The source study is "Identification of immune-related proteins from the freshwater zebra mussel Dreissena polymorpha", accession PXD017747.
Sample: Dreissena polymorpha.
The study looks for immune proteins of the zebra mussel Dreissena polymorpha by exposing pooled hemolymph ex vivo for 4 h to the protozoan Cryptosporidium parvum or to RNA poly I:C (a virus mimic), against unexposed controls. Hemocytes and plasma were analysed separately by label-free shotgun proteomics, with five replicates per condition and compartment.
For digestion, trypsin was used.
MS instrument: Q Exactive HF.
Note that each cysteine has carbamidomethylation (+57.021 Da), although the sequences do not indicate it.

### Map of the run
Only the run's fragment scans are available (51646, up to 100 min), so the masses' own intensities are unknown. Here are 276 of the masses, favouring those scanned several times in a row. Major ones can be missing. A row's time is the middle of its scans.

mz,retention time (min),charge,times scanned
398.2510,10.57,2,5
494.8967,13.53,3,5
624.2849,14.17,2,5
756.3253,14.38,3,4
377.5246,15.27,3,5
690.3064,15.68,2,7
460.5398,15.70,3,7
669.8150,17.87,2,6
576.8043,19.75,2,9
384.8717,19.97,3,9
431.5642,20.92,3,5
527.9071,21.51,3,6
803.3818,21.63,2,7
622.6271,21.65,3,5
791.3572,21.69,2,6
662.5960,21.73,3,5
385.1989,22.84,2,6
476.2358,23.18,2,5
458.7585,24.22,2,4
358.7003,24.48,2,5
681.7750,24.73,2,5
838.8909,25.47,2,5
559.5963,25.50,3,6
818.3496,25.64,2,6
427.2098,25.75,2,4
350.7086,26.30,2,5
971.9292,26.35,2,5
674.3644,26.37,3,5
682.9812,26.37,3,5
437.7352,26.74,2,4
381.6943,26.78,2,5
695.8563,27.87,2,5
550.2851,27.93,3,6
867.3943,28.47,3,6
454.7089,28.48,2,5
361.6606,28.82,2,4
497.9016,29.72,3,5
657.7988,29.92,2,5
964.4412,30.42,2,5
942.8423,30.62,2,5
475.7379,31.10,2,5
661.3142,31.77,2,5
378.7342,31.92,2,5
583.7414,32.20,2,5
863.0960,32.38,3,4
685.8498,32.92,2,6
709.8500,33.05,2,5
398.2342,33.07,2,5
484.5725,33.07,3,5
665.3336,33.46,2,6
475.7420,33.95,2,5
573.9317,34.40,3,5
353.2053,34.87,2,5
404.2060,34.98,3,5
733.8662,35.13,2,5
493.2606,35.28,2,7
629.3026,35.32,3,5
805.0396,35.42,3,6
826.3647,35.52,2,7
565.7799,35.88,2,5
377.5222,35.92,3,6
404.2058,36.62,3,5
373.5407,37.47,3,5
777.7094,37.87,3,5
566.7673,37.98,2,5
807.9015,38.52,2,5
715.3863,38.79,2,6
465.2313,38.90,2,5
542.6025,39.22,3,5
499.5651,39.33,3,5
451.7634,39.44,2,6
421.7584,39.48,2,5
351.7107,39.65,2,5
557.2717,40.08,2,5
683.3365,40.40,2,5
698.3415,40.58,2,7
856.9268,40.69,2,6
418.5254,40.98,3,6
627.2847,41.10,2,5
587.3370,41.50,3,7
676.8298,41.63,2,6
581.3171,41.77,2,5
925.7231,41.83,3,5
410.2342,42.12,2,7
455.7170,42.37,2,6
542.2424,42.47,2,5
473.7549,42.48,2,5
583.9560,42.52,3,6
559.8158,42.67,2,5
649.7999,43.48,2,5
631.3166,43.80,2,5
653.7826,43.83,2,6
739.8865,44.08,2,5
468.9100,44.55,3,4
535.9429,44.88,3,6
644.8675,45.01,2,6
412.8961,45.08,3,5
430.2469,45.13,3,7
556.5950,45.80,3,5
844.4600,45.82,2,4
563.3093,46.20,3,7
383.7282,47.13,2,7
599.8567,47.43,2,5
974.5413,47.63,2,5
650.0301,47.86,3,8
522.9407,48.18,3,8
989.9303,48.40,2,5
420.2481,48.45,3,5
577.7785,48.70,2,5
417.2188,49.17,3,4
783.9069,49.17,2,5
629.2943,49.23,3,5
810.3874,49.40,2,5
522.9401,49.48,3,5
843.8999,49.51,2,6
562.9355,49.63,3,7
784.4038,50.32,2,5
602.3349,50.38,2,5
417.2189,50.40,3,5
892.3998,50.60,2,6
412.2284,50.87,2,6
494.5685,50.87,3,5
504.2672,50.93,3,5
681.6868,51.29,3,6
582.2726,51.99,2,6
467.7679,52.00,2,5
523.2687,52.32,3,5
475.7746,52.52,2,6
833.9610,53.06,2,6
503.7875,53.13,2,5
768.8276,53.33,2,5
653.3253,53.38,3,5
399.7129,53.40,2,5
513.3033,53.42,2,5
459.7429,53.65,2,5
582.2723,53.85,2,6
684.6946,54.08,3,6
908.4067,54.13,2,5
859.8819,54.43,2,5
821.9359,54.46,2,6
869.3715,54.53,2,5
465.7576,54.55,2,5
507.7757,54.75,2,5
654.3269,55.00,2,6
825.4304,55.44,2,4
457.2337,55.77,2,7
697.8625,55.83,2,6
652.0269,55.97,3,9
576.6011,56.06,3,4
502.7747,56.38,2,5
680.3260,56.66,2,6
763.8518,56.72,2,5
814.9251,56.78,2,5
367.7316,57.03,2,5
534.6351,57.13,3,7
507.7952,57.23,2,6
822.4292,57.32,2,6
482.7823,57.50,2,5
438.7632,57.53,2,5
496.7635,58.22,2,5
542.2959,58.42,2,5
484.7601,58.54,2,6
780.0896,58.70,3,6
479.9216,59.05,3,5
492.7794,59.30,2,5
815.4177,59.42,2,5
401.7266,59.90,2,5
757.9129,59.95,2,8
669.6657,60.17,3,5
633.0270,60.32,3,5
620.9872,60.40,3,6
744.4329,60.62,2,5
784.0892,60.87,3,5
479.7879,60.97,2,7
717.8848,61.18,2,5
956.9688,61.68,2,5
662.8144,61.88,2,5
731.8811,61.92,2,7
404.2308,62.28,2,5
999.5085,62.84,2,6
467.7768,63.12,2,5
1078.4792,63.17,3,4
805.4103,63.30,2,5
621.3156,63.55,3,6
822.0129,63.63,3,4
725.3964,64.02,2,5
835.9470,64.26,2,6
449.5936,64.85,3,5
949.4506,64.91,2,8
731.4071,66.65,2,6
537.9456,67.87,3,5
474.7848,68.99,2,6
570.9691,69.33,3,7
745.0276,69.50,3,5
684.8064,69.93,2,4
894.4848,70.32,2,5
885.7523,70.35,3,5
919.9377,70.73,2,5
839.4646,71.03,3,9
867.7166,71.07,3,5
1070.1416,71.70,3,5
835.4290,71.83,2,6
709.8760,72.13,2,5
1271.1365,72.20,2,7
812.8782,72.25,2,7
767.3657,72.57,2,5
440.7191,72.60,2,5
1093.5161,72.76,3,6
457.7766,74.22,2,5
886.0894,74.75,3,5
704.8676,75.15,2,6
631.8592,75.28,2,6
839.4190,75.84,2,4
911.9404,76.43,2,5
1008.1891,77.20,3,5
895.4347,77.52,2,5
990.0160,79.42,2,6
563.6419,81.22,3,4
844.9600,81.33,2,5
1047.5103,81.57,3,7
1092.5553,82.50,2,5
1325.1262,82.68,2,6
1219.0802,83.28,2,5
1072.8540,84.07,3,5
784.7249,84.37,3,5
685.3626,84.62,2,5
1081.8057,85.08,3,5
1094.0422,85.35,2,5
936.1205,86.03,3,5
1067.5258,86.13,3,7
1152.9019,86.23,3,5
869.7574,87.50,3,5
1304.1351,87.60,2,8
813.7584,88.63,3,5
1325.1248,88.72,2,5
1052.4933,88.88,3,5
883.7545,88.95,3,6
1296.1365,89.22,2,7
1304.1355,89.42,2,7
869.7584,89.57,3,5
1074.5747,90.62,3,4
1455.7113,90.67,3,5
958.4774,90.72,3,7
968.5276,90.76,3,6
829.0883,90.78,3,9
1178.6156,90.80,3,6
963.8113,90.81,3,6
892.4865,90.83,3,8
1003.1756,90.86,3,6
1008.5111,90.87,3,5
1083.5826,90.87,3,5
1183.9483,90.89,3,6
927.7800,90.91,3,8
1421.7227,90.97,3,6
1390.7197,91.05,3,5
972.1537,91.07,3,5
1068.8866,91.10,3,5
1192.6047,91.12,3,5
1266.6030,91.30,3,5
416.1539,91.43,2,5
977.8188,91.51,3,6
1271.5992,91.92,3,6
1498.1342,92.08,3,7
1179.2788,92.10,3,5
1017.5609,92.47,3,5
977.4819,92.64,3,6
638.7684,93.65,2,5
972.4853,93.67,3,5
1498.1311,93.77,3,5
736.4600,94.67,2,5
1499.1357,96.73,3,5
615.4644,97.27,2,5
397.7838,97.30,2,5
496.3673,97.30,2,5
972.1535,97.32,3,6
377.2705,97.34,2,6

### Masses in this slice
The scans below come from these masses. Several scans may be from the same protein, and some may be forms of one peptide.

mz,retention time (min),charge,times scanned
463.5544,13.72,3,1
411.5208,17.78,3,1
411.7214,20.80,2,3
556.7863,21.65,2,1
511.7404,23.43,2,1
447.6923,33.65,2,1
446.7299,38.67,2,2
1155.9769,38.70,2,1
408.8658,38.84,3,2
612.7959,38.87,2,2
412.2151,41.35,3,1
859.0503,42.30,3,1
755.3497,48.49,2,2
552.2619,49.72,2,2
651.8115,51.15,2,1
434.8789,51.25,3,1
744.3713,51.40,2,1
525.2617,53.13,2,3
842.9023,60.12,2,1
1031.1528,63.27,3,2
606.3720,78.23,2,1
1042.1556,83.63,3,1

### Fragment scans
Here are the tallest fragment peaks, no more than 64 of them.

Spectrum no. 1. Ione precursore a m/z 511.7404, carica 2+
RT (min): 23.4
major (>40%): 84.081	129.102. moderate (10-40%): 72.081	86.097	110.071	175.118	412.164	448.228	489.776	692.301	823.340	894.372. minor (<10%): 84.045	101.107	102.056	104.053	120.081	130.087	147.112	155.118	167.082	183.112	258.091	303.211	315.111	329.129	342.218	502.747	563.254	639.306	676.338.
Candidate sequences:
* KAMEDWSR 0.99
Peak identities: {"imm K-17": 84.08, "y7": 894.37, "y6": 823.34, "y1": 175.12, "y3": 448.23, "y5": 692.30, "y4": 563.25, "imm E": 102.06, "imm E-18": 84.05, "a1": 101.11, "imm M": 104.05, "b2-17": 183.11}

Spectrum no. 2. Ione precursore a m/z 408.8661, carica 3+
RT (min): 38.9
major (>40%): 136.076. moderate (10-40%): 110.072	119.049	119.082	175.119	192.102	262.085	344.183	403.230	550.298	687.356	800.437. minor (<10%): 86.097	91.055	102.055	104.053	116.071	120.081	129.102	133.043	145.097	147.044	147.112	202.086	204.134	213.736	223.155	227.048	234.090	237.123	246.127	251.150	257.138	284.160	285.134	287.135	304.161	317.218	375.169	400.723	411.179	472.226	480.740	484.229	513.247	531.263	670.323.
Candidate sequences:
* YTCLHFVER 0.99
Peak identities: {"imm Y": 136.08, "y4": 550.30, "y5": 687.36, "imm H": 110.07, "y5^2+": 344.18, "y1": 175.12, "y3": 403.23, "y6": 800.44, "int. TC": 262.09, "imm F": 120.08, "y8^2+": 531.26, "imm L/I": 86.10, "a2": 237.12, "y7^2+": 480.74, "int. HF": 285.13, "y2": 304.16, "int. LH": 251.15, "y6^2+": 400.72, "imm C(cam)": 133.04, "int. CLH": 411.18, "int. TC-28": 234.09, "imm E": 102.06, "y2-17": 287.14, "int. TCL": 375.17, "y7-17^2+": 472.23, "int. HFVE": 513.25, "int. LH-28": 223.16, "int. HF-28": 257.14, "y5-17": 670.32}

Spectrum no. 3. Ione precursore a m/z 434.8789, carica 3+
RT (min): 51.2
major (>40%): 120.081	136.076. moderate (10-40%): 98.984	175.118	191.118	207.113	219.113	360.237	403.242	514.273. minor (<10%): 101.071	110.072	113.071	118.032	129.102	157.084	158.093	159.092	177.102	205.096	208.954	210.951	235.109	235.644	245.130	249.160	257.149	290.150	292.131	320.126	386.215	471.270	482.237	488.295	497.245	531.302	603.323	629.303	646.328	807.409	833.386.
Candidate sequences:
* AFAYGFDQGK(+43.01)R 0.90
Peak identities: {"imm F": 120.08, "imm Y": 136.08, "a2": 191.12, "y1": 175.12, "int. AY-28": 207.11, "b2": 219.11, "y3": 403.24, "y4-17": 514.27, "int. GF-28": 177.10, "y7-17": 833.39, "y5-17": 629.30, "y3-17": 386.22, "int. AY": 235.11, "b3": 290.15, "imm Q": 101.07, "y4": 531.30, "int. AYG": 292.13, "y5": 646.33, "y1-17": 158.09, "int. GF": 205.10, "int. GFD": 320.13}

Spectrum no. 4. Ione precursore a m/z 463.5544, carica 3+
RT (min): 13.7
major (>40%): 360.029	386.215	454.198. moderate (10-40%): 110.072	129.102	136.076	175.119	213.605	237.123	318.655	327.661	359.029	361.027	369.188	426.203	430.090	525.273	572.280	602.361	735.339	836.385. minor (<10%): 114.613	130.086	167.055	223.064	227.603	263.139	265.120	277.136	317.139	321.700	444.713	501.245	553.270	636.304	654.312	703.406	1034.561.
Candidate sequences:
* RCHVTYADPNR 0.99
Peak identities: {"y3": 386.22, "b3": 454.20, "imm Y": 136.08, "b5-18^2+": 318.66, "y1": 175.12, "a3": 426.20, "y7": 836.39, "b5^2+": 327.66, "imm H": 110.07, "y6": 735.34, "int. TY-28": 237.12, "y5": 572.28, "a4": 525.27, "y3-17": 369.19, "b4": 553.27, "b4^2+": 277.14, "y4": 501.25, "b3^2+": 227.60, "int. TY": 265.12, "b5-18": 636.30, "b5": 654.31, "b2": 317.14, "b7^2+": 444.71}

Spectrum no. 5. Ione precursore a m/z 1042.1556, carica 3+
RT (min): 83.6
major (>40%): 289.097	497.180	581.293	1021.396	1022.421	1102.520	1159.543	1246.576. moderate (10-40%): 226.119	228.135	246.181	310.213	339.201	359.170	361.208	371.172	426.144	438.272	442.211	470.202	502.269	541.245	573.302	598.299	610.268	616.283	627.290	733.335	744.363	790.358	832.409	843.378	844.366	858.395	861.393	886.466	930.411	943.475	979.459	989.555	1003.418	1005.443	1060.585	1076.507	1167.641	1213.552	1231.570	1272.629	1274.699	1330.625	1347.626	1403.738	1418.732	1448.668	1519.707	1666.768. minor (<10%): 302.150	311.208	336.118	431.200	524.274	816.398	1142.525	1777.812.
Candidate sequences:
* QCPGALYACPIVQFATTSGPFNYGYDVK 0.99
Peak identities: {"y10": 1159.54, "y9": 1102.52, "y11": 1246.58, "y5": 581.29, "b2": 289.10, "b5-17": 497.18, "b8": 861.39, "y13": 1448.67, "b6": 627.29, "int. VQ": 228.14, "y6": 744.36, "y14": 1519.71, "b6-17": 610.27, "int. PIVQ": 438.27, "int. PIV": 310.21, "y7": 858.40, "y12": 1347.63, "y2": 246.18, "b11": 1231.57, "b4-17": 426.14, "int. CPI": 371.17, "b12": 1330.63, "y3": 361.21, "b7": 790.36, "int. PGAL": 339.20, "b9-18": 1003.42, "y15": 1666.77, "int. PGALYA": 573.30, "int. ACPI": 442.21, "int. PGA": 226.12, "b8-17": 844.37, "int. PFN": 359.17, "b8-18": 843.38, "b11-18": 1213.55, "int. PGALY": 502.27, "int. GPF": 302.15, "y10-17": 1142.53, "int. GYD": 336.12, "y4": 524.27}

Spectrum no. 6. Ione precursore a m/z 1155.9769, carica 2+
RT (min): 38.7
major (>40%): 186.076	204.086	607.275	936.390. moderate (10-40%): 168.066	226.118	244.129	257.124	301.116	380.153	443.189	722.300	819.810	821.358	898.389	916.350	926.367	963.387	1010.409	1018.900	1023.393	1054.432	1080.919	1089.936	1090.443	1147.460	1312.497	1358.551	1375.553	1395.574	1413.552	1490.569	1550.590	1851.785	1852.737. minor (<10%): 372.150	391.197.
Candidate sequences:
* KDFTDDVDSCETHSVDGQAAN 0.99
Peak identities: {"b8": 936.39, "b5": 607.28, "b16^2+": 926.37, "b20^2+ 13C": 1090.44, "b18^2+": 1018.90, "b6": 722.30, "y13": 1375.55, "b13": 1550.59, "b20^2+": 1089.94, "b19^2+": 1054.43, "parent-17^2+": 1147.46, "b2": 244.13, "y9": 898.39, "b11": 1312.50, "y5-17": 443.19, "y14": 1490.57, "b12": 1413.55, "b7": 821.36, "b18-17^2+": 1010.41, "y13-17": 1358.55, "y3-18": 257.12, "b2-18": 226.12, "int. DGQ": 301.12, "int. DGQA": 372.15, "b3": 391.20}

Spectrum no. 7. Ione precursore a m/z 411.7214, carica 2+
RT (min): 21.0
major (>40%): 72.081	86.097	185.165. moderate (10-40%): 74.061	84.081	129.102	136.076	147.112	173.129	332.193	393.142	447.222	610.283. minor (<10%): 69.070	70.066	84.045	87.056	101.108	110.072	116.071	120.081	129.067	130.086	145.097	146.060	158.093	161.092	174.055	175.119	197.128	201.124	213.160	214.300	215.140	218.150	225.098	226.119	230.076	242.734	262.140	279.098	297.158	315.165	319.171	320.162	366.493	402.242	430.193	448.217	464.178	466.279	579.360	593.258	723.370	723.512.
Candidate sequences:
* VIYDNAK 0.99
Peak identities: {"imm L/I": 86.10, "imm V": 72.08, "a2": 185.17, "y5": 610.28, "y1-18": 129.10, "imm Y": 136.08, "imm K-17": 84.08, "y3": 332.19, "y1": 147.11, "int. YDN": 393.14, "y4": 447.22, "b2": 213.16, "y1-17": 130.09, "y2": 218.15, "imm N": 87.06, "int. YD": 279.10, "int. YDNA": 464.18, "y3-17": 315.17, "y4-17": 430.19, "y6": 723.37, "y2-17": 201.12, "y5-17": 593.26, "int. DN": 230.08, "imm K": 101.11}

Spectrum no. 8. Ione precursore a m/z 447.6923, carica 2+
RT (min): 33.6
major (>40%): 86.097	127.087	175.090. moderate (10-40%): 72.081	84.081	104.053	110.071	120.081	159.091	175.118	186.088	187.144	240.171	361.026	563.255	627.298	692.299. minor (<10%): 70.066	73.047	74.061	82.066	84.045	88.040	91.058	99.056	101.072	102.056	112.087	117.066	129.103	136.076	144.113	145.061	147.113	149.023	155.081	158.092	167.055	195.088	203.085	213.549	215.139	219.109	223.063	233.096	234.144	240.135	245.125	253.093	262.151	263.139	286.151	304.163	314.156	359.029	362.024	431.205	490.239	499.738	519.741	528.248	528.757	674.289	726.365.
Against scan 1, this peptide measures about 128.10 Da lighter. Recurring here: scan 1's y1, y4 and y5.
Candidate sequences:
* AMEDWSR 0.85
Peak identities: {"a2": 175.09, "y5": 692.30, "y1": 175.12, "y4": 563.26, "imm M": 104.05, "imm W": 159.09, "b2": 203.09, "y2": 262.15, "y5-18": 674.29, "y1-17": 158.09, "imm E-18": 84.05, "y2-17": 245.13, "y3-17": 431.21, "imm R-17": 112.09, "imm E": 102.06, "imm D": 88.04}

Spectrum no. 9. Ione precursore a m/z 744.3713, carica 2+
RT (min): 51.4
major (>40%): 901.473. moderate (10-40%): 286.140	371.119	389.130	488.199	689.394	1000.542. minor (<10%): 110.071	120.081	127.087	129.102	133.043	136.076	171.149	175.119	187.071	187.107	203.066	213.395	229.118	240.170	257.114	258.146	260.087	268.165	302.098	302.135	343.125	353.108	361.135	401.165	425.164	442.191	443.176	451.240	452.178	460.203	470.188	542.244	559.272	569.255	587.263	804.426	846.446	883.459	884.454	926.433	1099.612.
Candidate sequences:
* SDGEVVPDGSSVLAR 0.99
Peak identities: {"y9": 901.47, "y7": 689.39, "y10": 1000.54, "b4": 389.13, "b5": 488.20, "int. GEV": 286.14, "b4-18": 371.12, "int. GE": 187.07, "b5-18": 470.19, "a5": 460.20, "y1": 175.12, "b3": 260.09, "y11": 1099.61, "int. DGE": 302.10, "y9^2+": 451.24, "b2": 203.07, "a4": 361.14, "y8": 804.43, "int. EV": 229.12, "int. DGEV": 401.17, "y9-17": 884.45, "b6-18": 569.26, "int. SV": 187.11, "b6": 587.26, "a6": 559.27, "y9-18": 883.46}

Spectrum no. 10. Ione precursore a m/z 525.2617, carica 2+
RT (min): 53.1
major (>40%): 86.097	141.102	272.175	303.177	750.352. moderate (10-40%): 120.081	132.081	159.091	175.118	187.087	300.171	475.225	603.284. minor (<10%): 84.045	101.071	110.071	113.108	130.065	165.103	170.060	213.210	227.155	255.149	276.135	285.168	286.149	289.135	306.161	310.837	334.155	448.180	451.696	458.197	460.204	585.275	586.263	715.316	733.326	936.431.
Candidate sequences:
* LWFQGDQR 0.99
Peak identities: {"y6": 750.35, "y2": 303.18, "imm L/I": 86.10, "a2": 272.18, "b2": 300.17, "y5": 603.28, "y4": 475.23, "imm W": 159.09, "imm F": 120.08, "y1": 175.12, "y7": 936.43, "y2-17": 286.15, "y5-17": 586.26, "y5-18": 585.28, "int. WF-28": 306.16, "int. FQ": 276.14, "y6-17": 733.33, "y7-17^2+": 460.20, "y2-18": 285.17, "int. WF": 334.16, "imm Q": 101.07, "y4-17": 458.20, "int. FQGD": 448.18, "imm Q-17": 84.05}

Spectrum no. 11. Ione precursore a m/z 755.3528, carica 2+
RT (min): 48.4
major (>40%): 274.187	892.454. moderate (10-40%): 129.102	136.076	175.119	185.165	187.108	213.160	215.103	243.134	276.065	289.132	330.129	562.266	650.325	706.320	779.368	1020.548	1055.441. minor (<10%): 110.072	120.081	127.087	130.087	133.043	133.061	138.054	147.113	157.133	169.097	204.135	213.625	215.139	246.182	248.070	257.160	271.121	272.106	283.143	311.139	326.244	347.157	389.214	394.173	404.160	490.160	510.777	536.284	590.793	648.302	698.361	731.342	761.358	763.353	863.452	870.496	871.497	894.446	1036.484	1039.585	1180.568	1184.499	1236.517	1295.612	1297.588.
Candidate sequences:
* DVDCKIENFDVR 0.99
Peak identities: {"y2": 274.19, "y7": 892.45, "a2": 187.11, "y6": 779.37, "y1": 175.12, "b2": 215.10, "int. DC": 276.07, "b3": 330.13, "y8": 1020.55, "int. CK": 289.13, "y5": 650.33, "int. IE": 243.13, "b6": 731.34, "imm C(cam)": 133.04, "y9": 1180.57, "y10": 1295.61, "y9^2+": 590.79, "imm F": 120.08, "b4": 490.16, "y10^2+": 648.30, "int. IE-28": 215.14, "y8^2+": 510.78, "y6-18": 761.36, "y2-17": 257.16, "int. DCK": 404.16, "int. DC-28": 248.07, "y4": 536.28, "b10": 1236.52, "y3": 389.21}

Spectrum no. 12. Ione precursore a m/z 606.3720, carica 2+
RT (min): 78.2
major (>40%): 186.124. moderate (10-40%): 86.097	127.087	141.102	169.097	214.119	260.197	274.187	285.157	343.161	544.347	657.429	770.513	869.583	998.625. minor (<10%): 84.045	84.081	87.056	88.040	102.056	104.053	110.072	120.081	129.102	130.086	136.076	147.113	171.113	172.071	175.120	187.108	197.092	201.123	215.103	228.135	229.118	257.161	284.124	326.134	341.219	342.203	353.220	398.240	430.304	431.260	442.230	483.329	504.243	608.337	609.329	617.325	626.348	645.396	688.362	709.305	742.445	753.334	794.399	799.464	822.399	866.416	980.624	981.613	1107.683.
Candidate sequences:
* NVEVLLNGILK 0.99
Peak identities: {"a2": 186.12, "b2": 214.12, "y9": 998.63, "imm L/I": 86.10, "y7": 770.51, "b3": 343.16, "y6": 657.43, "y5": 544.35, "y8": 869.58, "y2": 260.20, "int. LNG": 285.16, "y4": 430.30, "int. VE": 229.12, "y1-18": 129.10, "y1": 147.11, "int. VE-28": 201.12, "imm K-17": 84.08, "int. LLNG": 398.24, "int. EVL": 342.20, "y1-17": 130.09, "b3-17": 326.13, "imm E": 102.06, "b4": 442.23, "imm E-18": 84.05, "b2-17": 197.09, "int. NG": 172.07, "a1": 87.06, "int. LLN": 341.22, "int. LN": 228.14, "int. GI": 171.11}

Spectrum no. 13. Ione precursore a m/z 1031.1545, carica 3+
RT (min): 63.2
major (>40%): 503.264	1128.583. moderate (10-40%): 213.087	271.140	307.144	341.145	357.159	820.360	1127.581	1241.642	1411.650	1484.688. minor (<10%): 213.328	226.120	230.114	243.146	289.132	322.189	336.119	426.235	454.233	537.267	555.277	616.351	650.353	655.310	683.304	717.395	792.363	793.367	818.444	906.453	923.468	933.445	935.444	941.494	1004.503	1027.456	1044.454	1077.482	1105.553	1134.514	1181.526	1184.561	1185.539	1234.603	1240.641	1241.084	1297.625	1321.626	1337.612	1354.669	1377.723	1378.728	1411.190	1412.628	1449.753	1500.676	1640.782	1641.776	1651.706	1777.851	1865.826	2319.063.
Candidate sequences:
* GNVPDQLTLTCDHGVYSETGETTLPVCK 0.99
Peak identities: {"y4": 503.26, "y2": 307.14, "int. PDQ": 341.15, "b3": 271.14, "y13": 1484.69, "int. PVC": 357.16, "y9": 1004.50, "int. PDQL": 454.23, "y7": 818.44, "y12": 1321.63, "y5": 616.35, "y10": 1105.55, "a3": 243.15, "y21^2+": 1184.56, "y6": 717.40, "y2-18": 289.13, "y15 13C": 1641.78, "b19^2+": 1044.45, "y11": 1234.60, "y15": 1640.78, "int. PDQLT": 555.28, "y22^2+": 1241.08, "y19^2+": 1077.48, "y16": 1777.85}
Further peaks fit a co-eluting peptide: DGYYLAHIPVANQNLESR, charge 2, m/z 1030.52; its peaks: b3 336.12, b6 683.30, b7 820.36, b8 933.45, y10 1127.58, y12 1377.72

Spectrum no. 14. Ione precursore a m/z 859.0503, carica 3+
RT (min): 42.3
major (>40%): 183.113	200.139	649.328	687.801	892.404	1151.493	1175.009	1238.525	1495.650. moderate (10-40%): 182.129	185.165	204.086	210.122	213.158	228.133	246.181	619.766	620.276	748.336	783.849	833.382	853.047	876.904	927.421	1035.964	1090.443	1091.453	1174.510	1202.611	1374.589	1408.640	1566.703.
Candidate sequences:
* QVYDDTTSVASGLSGSDQDSGRSDK 0.90
Peak identities: {"a2": 200.14, "y12": 1238.53, "y11": 1151.49, "y8": 892.40, "y15": 1495.65, "y23^2+ 13C": 1175.01, "y6": 649.33, "y23^2+": 1174.51, "y14": 1408.64, "y19^2+": 927.42, "y15^2+": 748.34, "y16": 1566.70, "y16^2+": 783.85, "parent-18^3+": 853.05, "y18^2+": 876.90, "b2": 228.13, "y17^2+": 833.38, "y12^2+": 619.77, "b2-18": 210.12}

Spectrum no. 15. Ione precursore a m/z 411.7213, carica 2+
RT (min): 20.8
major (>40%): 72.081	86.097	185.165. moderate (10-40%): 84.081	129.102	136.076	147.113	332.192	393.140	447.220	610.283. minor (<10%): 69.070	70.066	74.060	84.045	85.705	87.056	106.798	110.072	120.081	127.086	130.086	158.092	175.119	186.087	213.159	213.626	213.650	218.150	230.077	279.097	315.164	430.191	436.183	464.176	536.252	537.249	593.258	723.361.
The same precursor as scan 7 and at about the same time. The peaks in common include that scan's b2, y1, y2, y3, y4, y5 and y6.
Candidate sequences:
* VIYDNAK 0.99
Peak identities: {"imm L/I": 86.10, "a2": 185.17, "imm V": 72.08, "y5": 610.28, "y1-18": 129.10, "imm Y": 136.08, "imm K-17": 84.08, "y3": 332.19, "int. YDN": 393.14, "y4": 447.22, "y1": 147.11, "b2": 213.16, "y2": 218.15, "int. YD": 279.10, "y3-17": 315.16, "imm N": 87.06, "int. YDNA": 464.18, "int. NA-28": 158.09, "y1-17": 130.09, "int. DN": 230.08, "y6": 723.36, "y5-17": 593.26, "y4-17": 430.19, "int. NA": 186.09}

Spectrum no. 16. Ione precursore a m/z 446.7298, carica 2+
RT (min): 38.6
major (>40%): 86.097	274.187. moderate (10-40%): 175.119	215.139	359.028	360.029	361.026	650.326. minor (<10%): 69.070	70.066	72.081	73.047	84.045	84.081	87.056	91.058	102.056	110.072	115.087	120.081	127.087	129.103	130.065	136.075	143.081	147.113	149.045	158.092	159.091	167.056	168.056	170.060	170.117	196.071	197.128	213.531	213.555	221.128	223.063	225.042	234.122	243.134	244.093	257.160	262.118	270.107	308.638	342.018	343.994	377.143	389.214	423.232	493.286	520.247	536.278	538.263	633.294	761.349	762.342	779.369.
Compared with scan 11, this peptide measures about 617.25 Da lighter. Shared peaks include scan 11's y1, y2, y3, y4, y5 and y6.
Candidate sequences:
* IENFDVR 0.99
Peak identities: {"imm L/I": 86.10, "y2": 274.19, "a2": 215.14, "y5": 650.33, "y1": 175.12, "y6": 779.37, "b2": 243.13, "imm F": 120.08, "imm V": 72.08, "y3": 389.21, "imm E": 102.06, "y2-17": 257.16, "y4": 536.28, "y5-17": 633.29, "int. NF": 262.12, "y1-17": 158.09, "int. NFD": 377.14, "imm E-18": 84.05, "imm N": 87.06, "int. NF-28": 234.12, "y6-17": 762.34, "int. EN": 244.09}

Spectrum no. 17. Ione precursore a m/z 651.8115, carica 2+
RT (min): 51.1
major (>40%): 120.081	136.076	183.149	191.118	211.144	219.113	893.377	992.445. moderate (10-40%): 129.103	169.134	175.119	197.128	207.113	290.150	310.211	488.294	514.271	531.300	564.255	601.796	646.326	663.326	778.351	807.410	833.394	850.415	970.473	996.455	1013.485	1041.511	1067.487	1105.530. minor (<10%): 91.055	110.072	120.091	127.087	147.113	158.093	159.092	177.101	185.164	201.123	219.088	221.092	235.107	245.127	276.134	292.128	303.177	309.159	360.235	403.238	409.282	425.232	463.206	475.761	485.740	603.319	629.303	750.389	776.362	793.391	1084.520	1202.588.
Same neutral mass as scan 3, at another charge and at about the same time. Shared peaks include that scan's b2, b3, y1, y3, y4 and y5.
Candidate sequences:
* AFAYGFDQGK(+43.01)R 0.90
Peak identities: {"b2": 219.11, "imm F": 120.08, "a2": 191.12, "imm Y": 136.08, "y7": 850.42, "b3": 290.15, "y1": 175.12, "int. AY-28": 207.11, "y4": 531.30, "y7-17": 833.39, "y5": 646.33, "y8-17": 996.46, "y8": 1013.49, "y9-17": 1067.49, "y4-17": 514.27, "y9": 1084.52, "int. AY": 235.11, "int. AYG": 292.13, "y6": 793.39, "y5-17": 629.30, "y3": 403.24, "y6-17": 776.36, "y1-17": 158.09, "int. YG": 221.09}

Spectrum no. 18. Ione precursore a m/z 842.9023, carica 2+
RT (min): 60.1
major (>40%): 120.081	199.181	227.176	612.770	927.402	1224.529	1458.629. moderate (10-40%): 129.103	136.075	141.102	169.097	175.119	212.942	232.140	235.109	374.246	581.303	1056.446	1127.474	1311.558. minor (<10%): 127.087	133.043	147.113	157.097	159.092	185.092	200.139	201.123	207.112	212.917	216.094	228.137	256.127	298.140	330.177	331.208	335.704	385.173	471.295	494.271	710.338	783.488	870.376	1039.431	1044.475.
Candidate sequences:
* IIFSPAEGCESYVGR 0.99
Peak identities: {"y11": 1224.53, "a2": 199.18, "b2": 227.18, "y8": 927.40, "imm F": 120.08, "y13": 1458.63, "y11^2+": 612.77, "y12": 1311.56, "y9": 1056.45, "imm Y": 136.08, "int. VG-28": 129.10, "y1": 175.12, "y10": 1127.47, "y2": 232.14, "int. PA-28": 141.10, "int. PA": 169.10, "y5": 581.30, "int. FS": 235.11, "b3": 374.25, "int. SP": 185.09, "y4": 494.27, "y3": 331.21, "int. VG": 157.10, "y7": 870.38, "int. PAE": 298.14, "y6": 710.34, "int. SPA": 256.13, "int. SPAE": 385.17, "int. FS-28": 207.11, "imm C(cam)": 133.04}

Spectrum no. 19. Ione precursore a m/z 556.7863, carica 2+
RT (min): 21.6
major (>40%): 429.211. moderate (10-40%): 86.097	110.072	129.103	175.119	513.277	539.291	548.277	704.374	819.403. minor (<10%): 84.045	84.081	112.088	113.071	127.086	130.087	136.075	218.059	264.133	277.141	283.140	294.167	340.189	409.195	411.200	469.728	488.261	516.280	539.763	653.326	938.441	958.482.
Candidate sequences:
* HRDIMLGDR 0.99
Peak identities: {"y1": 175.12, "imm H": 110.07, "y7": 819.40, "imm L/I": 86.10, "y6": 704.37, "parent-17^2+": 548.28, "b8": 938.44, "b2-17": 277.14, "y8-17": 958.48, "b2": 294.17, "b5": 653.33, "b3": 409.20, "y8^2+": 488.26, "imm R-17": 112.09, "b8^2+": 469.73}

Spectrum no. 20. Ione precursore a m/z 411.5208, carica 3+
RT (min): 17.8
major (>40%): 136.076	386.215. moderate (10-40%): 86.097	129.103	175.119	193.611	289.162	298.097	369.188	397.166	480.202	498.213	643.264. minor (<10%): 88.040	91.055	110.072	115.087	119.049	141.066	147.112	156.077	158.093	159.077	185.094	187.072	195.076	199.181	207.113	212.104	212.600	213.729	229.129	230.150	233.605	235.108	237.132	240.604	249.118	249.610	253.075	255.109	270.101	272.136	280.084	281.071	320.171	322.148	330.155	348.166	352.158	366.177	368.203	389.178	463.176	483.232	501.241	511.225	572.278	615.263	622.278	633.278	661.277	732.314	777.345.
Against scan 4, this peptide measures about 156.10 Da lighter. Recurring here: scan 4's y1, y3, y4 and y5. Shifted by that mass, divided by the ion's charge: scan 4's b3 to 298.10 (b2 here), b4 to 397.17 (b3 here), b5 to 498.21 (b4 here), b5^2+ to 249.61 (b4^2+ here).
Candidate sequences:
* CHVTYADPNR 0.99
Peak identities: {"y3": 386.22, "imm Y": 136.08, "b2": 298.10, "y1": 175.12, "y3^2+": 193.61, "b3": 397.17, "b4": 498.21, "b4-18": 480.20, "y2": 289.16, "y3-17": 369.19, "b5-18": 643.26, "y4": 501.24, "imm D": 88.04, "y2-17": 272.14, "imm H": 110.07, "b5": 661.28, "y5": 572.28, "int. AD": 187.07, "int. PN": 212.10, "y3-18": 368.20, "a5": 633.28, "y1-17": 158.09, "int. HV": 237.13, "b6": 732.31, "a2": 270.10, "b4-18^2+": 240.60, "int. YA-28": 207.11, "int. AD-28": 159.08, "b2-18": 280.08, "y4-18": 483.23, "b4^2+": 249.61, "int. YA": 235.11}

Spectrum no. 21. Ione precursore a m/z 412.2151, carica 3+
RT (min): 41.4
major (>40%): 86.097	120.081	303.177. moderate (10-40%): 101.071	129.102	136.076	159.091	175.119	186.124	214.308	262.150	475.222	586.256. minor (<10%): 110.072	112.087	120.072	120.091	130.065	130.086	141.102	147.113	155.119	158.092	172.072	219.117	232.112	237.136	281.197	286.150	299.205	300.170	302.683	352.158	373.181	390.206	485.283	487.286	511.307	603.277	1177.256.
Relative to scan 10, the neutral mass is about 185.11 Da heavier. Shared peaks include that scan's y1, y2, y4 and y5. Moved by the same mass: that scan's b2 to 485.28 (b4 here).
Candidate sequences:
* GKLWFQGDQR 0.99
Peak identities: {"imm F": 120.08, "imm L/I": 86.10, "y2": 303.18, "y1": 175.12, "y4": 475.22, "y5-17": 586.26, "imm W": 159.09, "b2": 186.12, "imm Q": 101.07, "y2-17": 286.15, "b3-18": 281.20, "b4": 485.28, "y5": 603.28, "b3-18^2+": 141.10, "int. LW": 300.17, "imm R-17": 112.09, "b3": 299.21, "y1-17": 158.09}

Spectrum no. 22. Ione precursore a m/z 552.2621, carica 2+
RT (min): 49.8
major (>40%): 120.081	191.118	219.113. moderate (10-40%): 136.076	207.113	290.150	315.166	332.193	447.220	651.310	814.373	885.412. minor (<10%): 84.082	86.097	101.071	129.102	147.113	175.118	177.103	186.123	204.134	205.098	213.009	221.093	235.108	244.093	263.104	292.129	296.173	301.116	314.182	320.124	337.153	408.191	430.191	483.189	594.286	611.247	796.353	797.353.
Compared with scan 17, this peptide measures about 199.10 Da lighter. The peaks in common include scan 17's b2 and b3. Moved by the same mass: that scan's y3 to 204.13 (y2 here), y4 to 332.19 (y3 here), y5 to 447.22 (y4 here), y6 to 594.29 (y5 here), y7 to 651.31 (y6 here).
Candidate sequences:
* AFAYGFDQGK 0.99
Peak identities: {"a2": 191.12, "imm F": 120.08, "b2": 219.11, "y6": 651.31, "imm Y": 136.08, "y7": 814.37, "y8": 885.41, "y3-17": 315.17, "int. AY-28": 207.11, "b3": 290.15, "y3": 332.19, "y4": 447.22, "y2": 204.13, "y3-18": 314.18, "y5": 594.29, "y1-18": 129.10, "int. GFD": 320.12, "int. AY": 235.11, "int. GF": 205.10, "int. YGFD": 483.19, "int. AYG": 292.13, "imm K-17": 84.08, "int. YG": 221.09, "int. GF-28": 177.10, "y4-17": 430.19, "y1": 147.11, "int. DQ": 244.09, "imm Q": 101.07, "int. DQG": 301.12, "int. FD": 263.10, "y7-17": 797.35, "y2-18": 186.12}

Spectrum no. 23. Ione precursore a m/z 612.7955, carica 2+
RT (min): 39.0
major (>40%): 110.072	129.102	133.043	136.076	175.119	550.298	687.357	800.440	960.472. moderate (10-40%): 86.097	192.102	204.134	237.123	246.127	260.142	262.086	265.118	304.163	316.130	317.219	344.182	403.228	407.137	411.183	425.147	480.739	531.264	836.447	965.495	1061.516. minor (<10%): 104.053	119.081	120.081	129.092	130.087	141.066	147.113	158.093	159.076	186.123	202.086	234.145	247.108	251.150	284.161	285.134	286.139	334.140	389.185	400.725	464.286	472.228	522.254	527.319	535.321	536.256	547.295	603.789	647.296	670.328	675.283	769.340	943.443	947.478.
Same neutral mass as scan 2, in a different charge state and at about the same time. Recurring here: scan 2's y3, y4, y5, y5^2+, y6, y6^2+, y7^2+ and y8^2+.
Candidate sequences:
* YTCLHFVER 0.99
Peak identities: {"y5": 687.36, "imm Y": 136.08, "y4": 550.30, "imm H": 110.07, "y7": 960.47, "y1": 175.12, "y6": 800.44, "imm C(cam)": 133.04, "a2": 237.12, "y5^2+": 344.18, "y8^2+": 531.26, "b3-18": 407.14, "y7^2+": 480.74, "imm L/I": 86.10, "y3": 403.23, "y8": 1061.52, "b2": 265.12, "y2": 304.16, "b3": 425.15, "int. TC": 262.09, "int. CLH": 411.18, "imm F": 120.08, "y7-17^2+": 472.23, "parent-18^2+": 603.79, "int. LH": 251.15, "y1-17": 158.09, "int. HF": 285.13, "y5-17": 670.33, "y7-17": 943.44, "b2-18": 247.11, "y8-18^2+": 522.25, "y6^2+": 400.73}
Further peaks fit a co-eluting peptide: MKETAEAFLGK, charge 2, m/z 612.82; its peaks: y1 147.11, y2 204.13, b2 260.14, y3 317.22, b3 389.19, y4 464.29, y5 535.32, y8 836.45, y9 965.50

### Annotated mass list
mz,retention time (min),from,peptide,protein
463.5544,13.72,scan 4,RCHVTYADPNR,Metalloendopeptidase (A0A9D4FCS7)
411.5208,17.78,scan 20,CHVTYADPNR,Metalloendopeptidase (A0A9D4FCS7)
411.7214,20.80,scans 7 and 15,VIYDNAK,Metalloendopeptidase (A0A9D4FCS7)
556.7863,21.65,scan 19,HRDIMLGDR,Metalloendopeptidase (A0A9D4FCS7)
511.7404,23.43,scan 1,KAMEDWSR,Metalloendopeptidase (A0A9D4FCS7)
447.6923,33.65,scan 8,AMEDWSR,Metalloendopeptidase (A0A9D4FCS7)
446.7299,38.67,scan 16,IENFDVR,Metalloendopeptidase (A0A9D4FCS7)
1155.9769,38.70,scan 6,KDFTDDVDSCETHSVDGQAAN,Metalloendopeptidase (A0A9D4FCS7)
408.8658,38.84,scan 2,YTCLHFVER,Metalloendopeptidase (A0A9D4FCS7)
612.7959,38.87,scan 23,YTCLHFVER,Metalloendopeptidase (A0A9D4FCS7)
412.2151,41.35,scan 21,GKLWFQGDQR,Metalloendopeptidase (A0A9D4FCS7)
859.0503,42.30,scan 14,QVYDDTTSVASGLSGSDQDSGRSDK,Metalloendopeptidase (A0A9D4FCS7)
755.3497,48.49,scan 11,DVDCKIENFDVR,Metalloendopeptidase (A0A9D4FCS7)
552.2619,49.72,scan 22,AFAYGFDQGK,Metalloendopeptidase (A0A9D4FCS7)
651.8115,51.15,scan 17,AFAYGFDQGK(+43.01)R,Metalloendopeptidase (A0A9D4FCS7)
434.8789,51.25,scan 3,AFAYGFDQGK(+43.01)R,Metalloendopeptidase (A0A9D4FCS7)
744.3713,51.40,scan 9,SDGEVVPDGSSVLAR,Metalloendopeptidase (A0A9D4FCS7)
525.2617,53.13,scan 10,LWFQGDQR,Metalloendopeptidase (A0A9D4FCS7)
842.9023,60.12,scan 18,IIFSPAEGCESYVGR,a variant or close relative of Metalloendopeptidase (A0A9D4FCS7)
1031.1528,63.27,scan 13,GNVPDQLTLTCDHGVYSETGETTLPVCK,Metalloendopeptidase (A0A9D4FCS7)
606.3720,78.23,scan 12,NVEVLLNGILK,Metalloendopeptidase (A0A9D4FCS7)
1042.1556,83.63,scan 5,QCPGALYACPIVQFATTSGPFNYGYDVK,Metalloendopeptidase (A0A9D4FCS7)

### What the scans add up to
- Scans 1, 2, 3, 4, 5, 6, 7, 8, 9, 10, 11, 12, 13, 14, 15, 16, 17, 18, 19, 20, 21, 22 and 23: 20 peptides of Metalloendopeptidase (DPMN_149958, A0A9D4FCS7) or of its close relatives.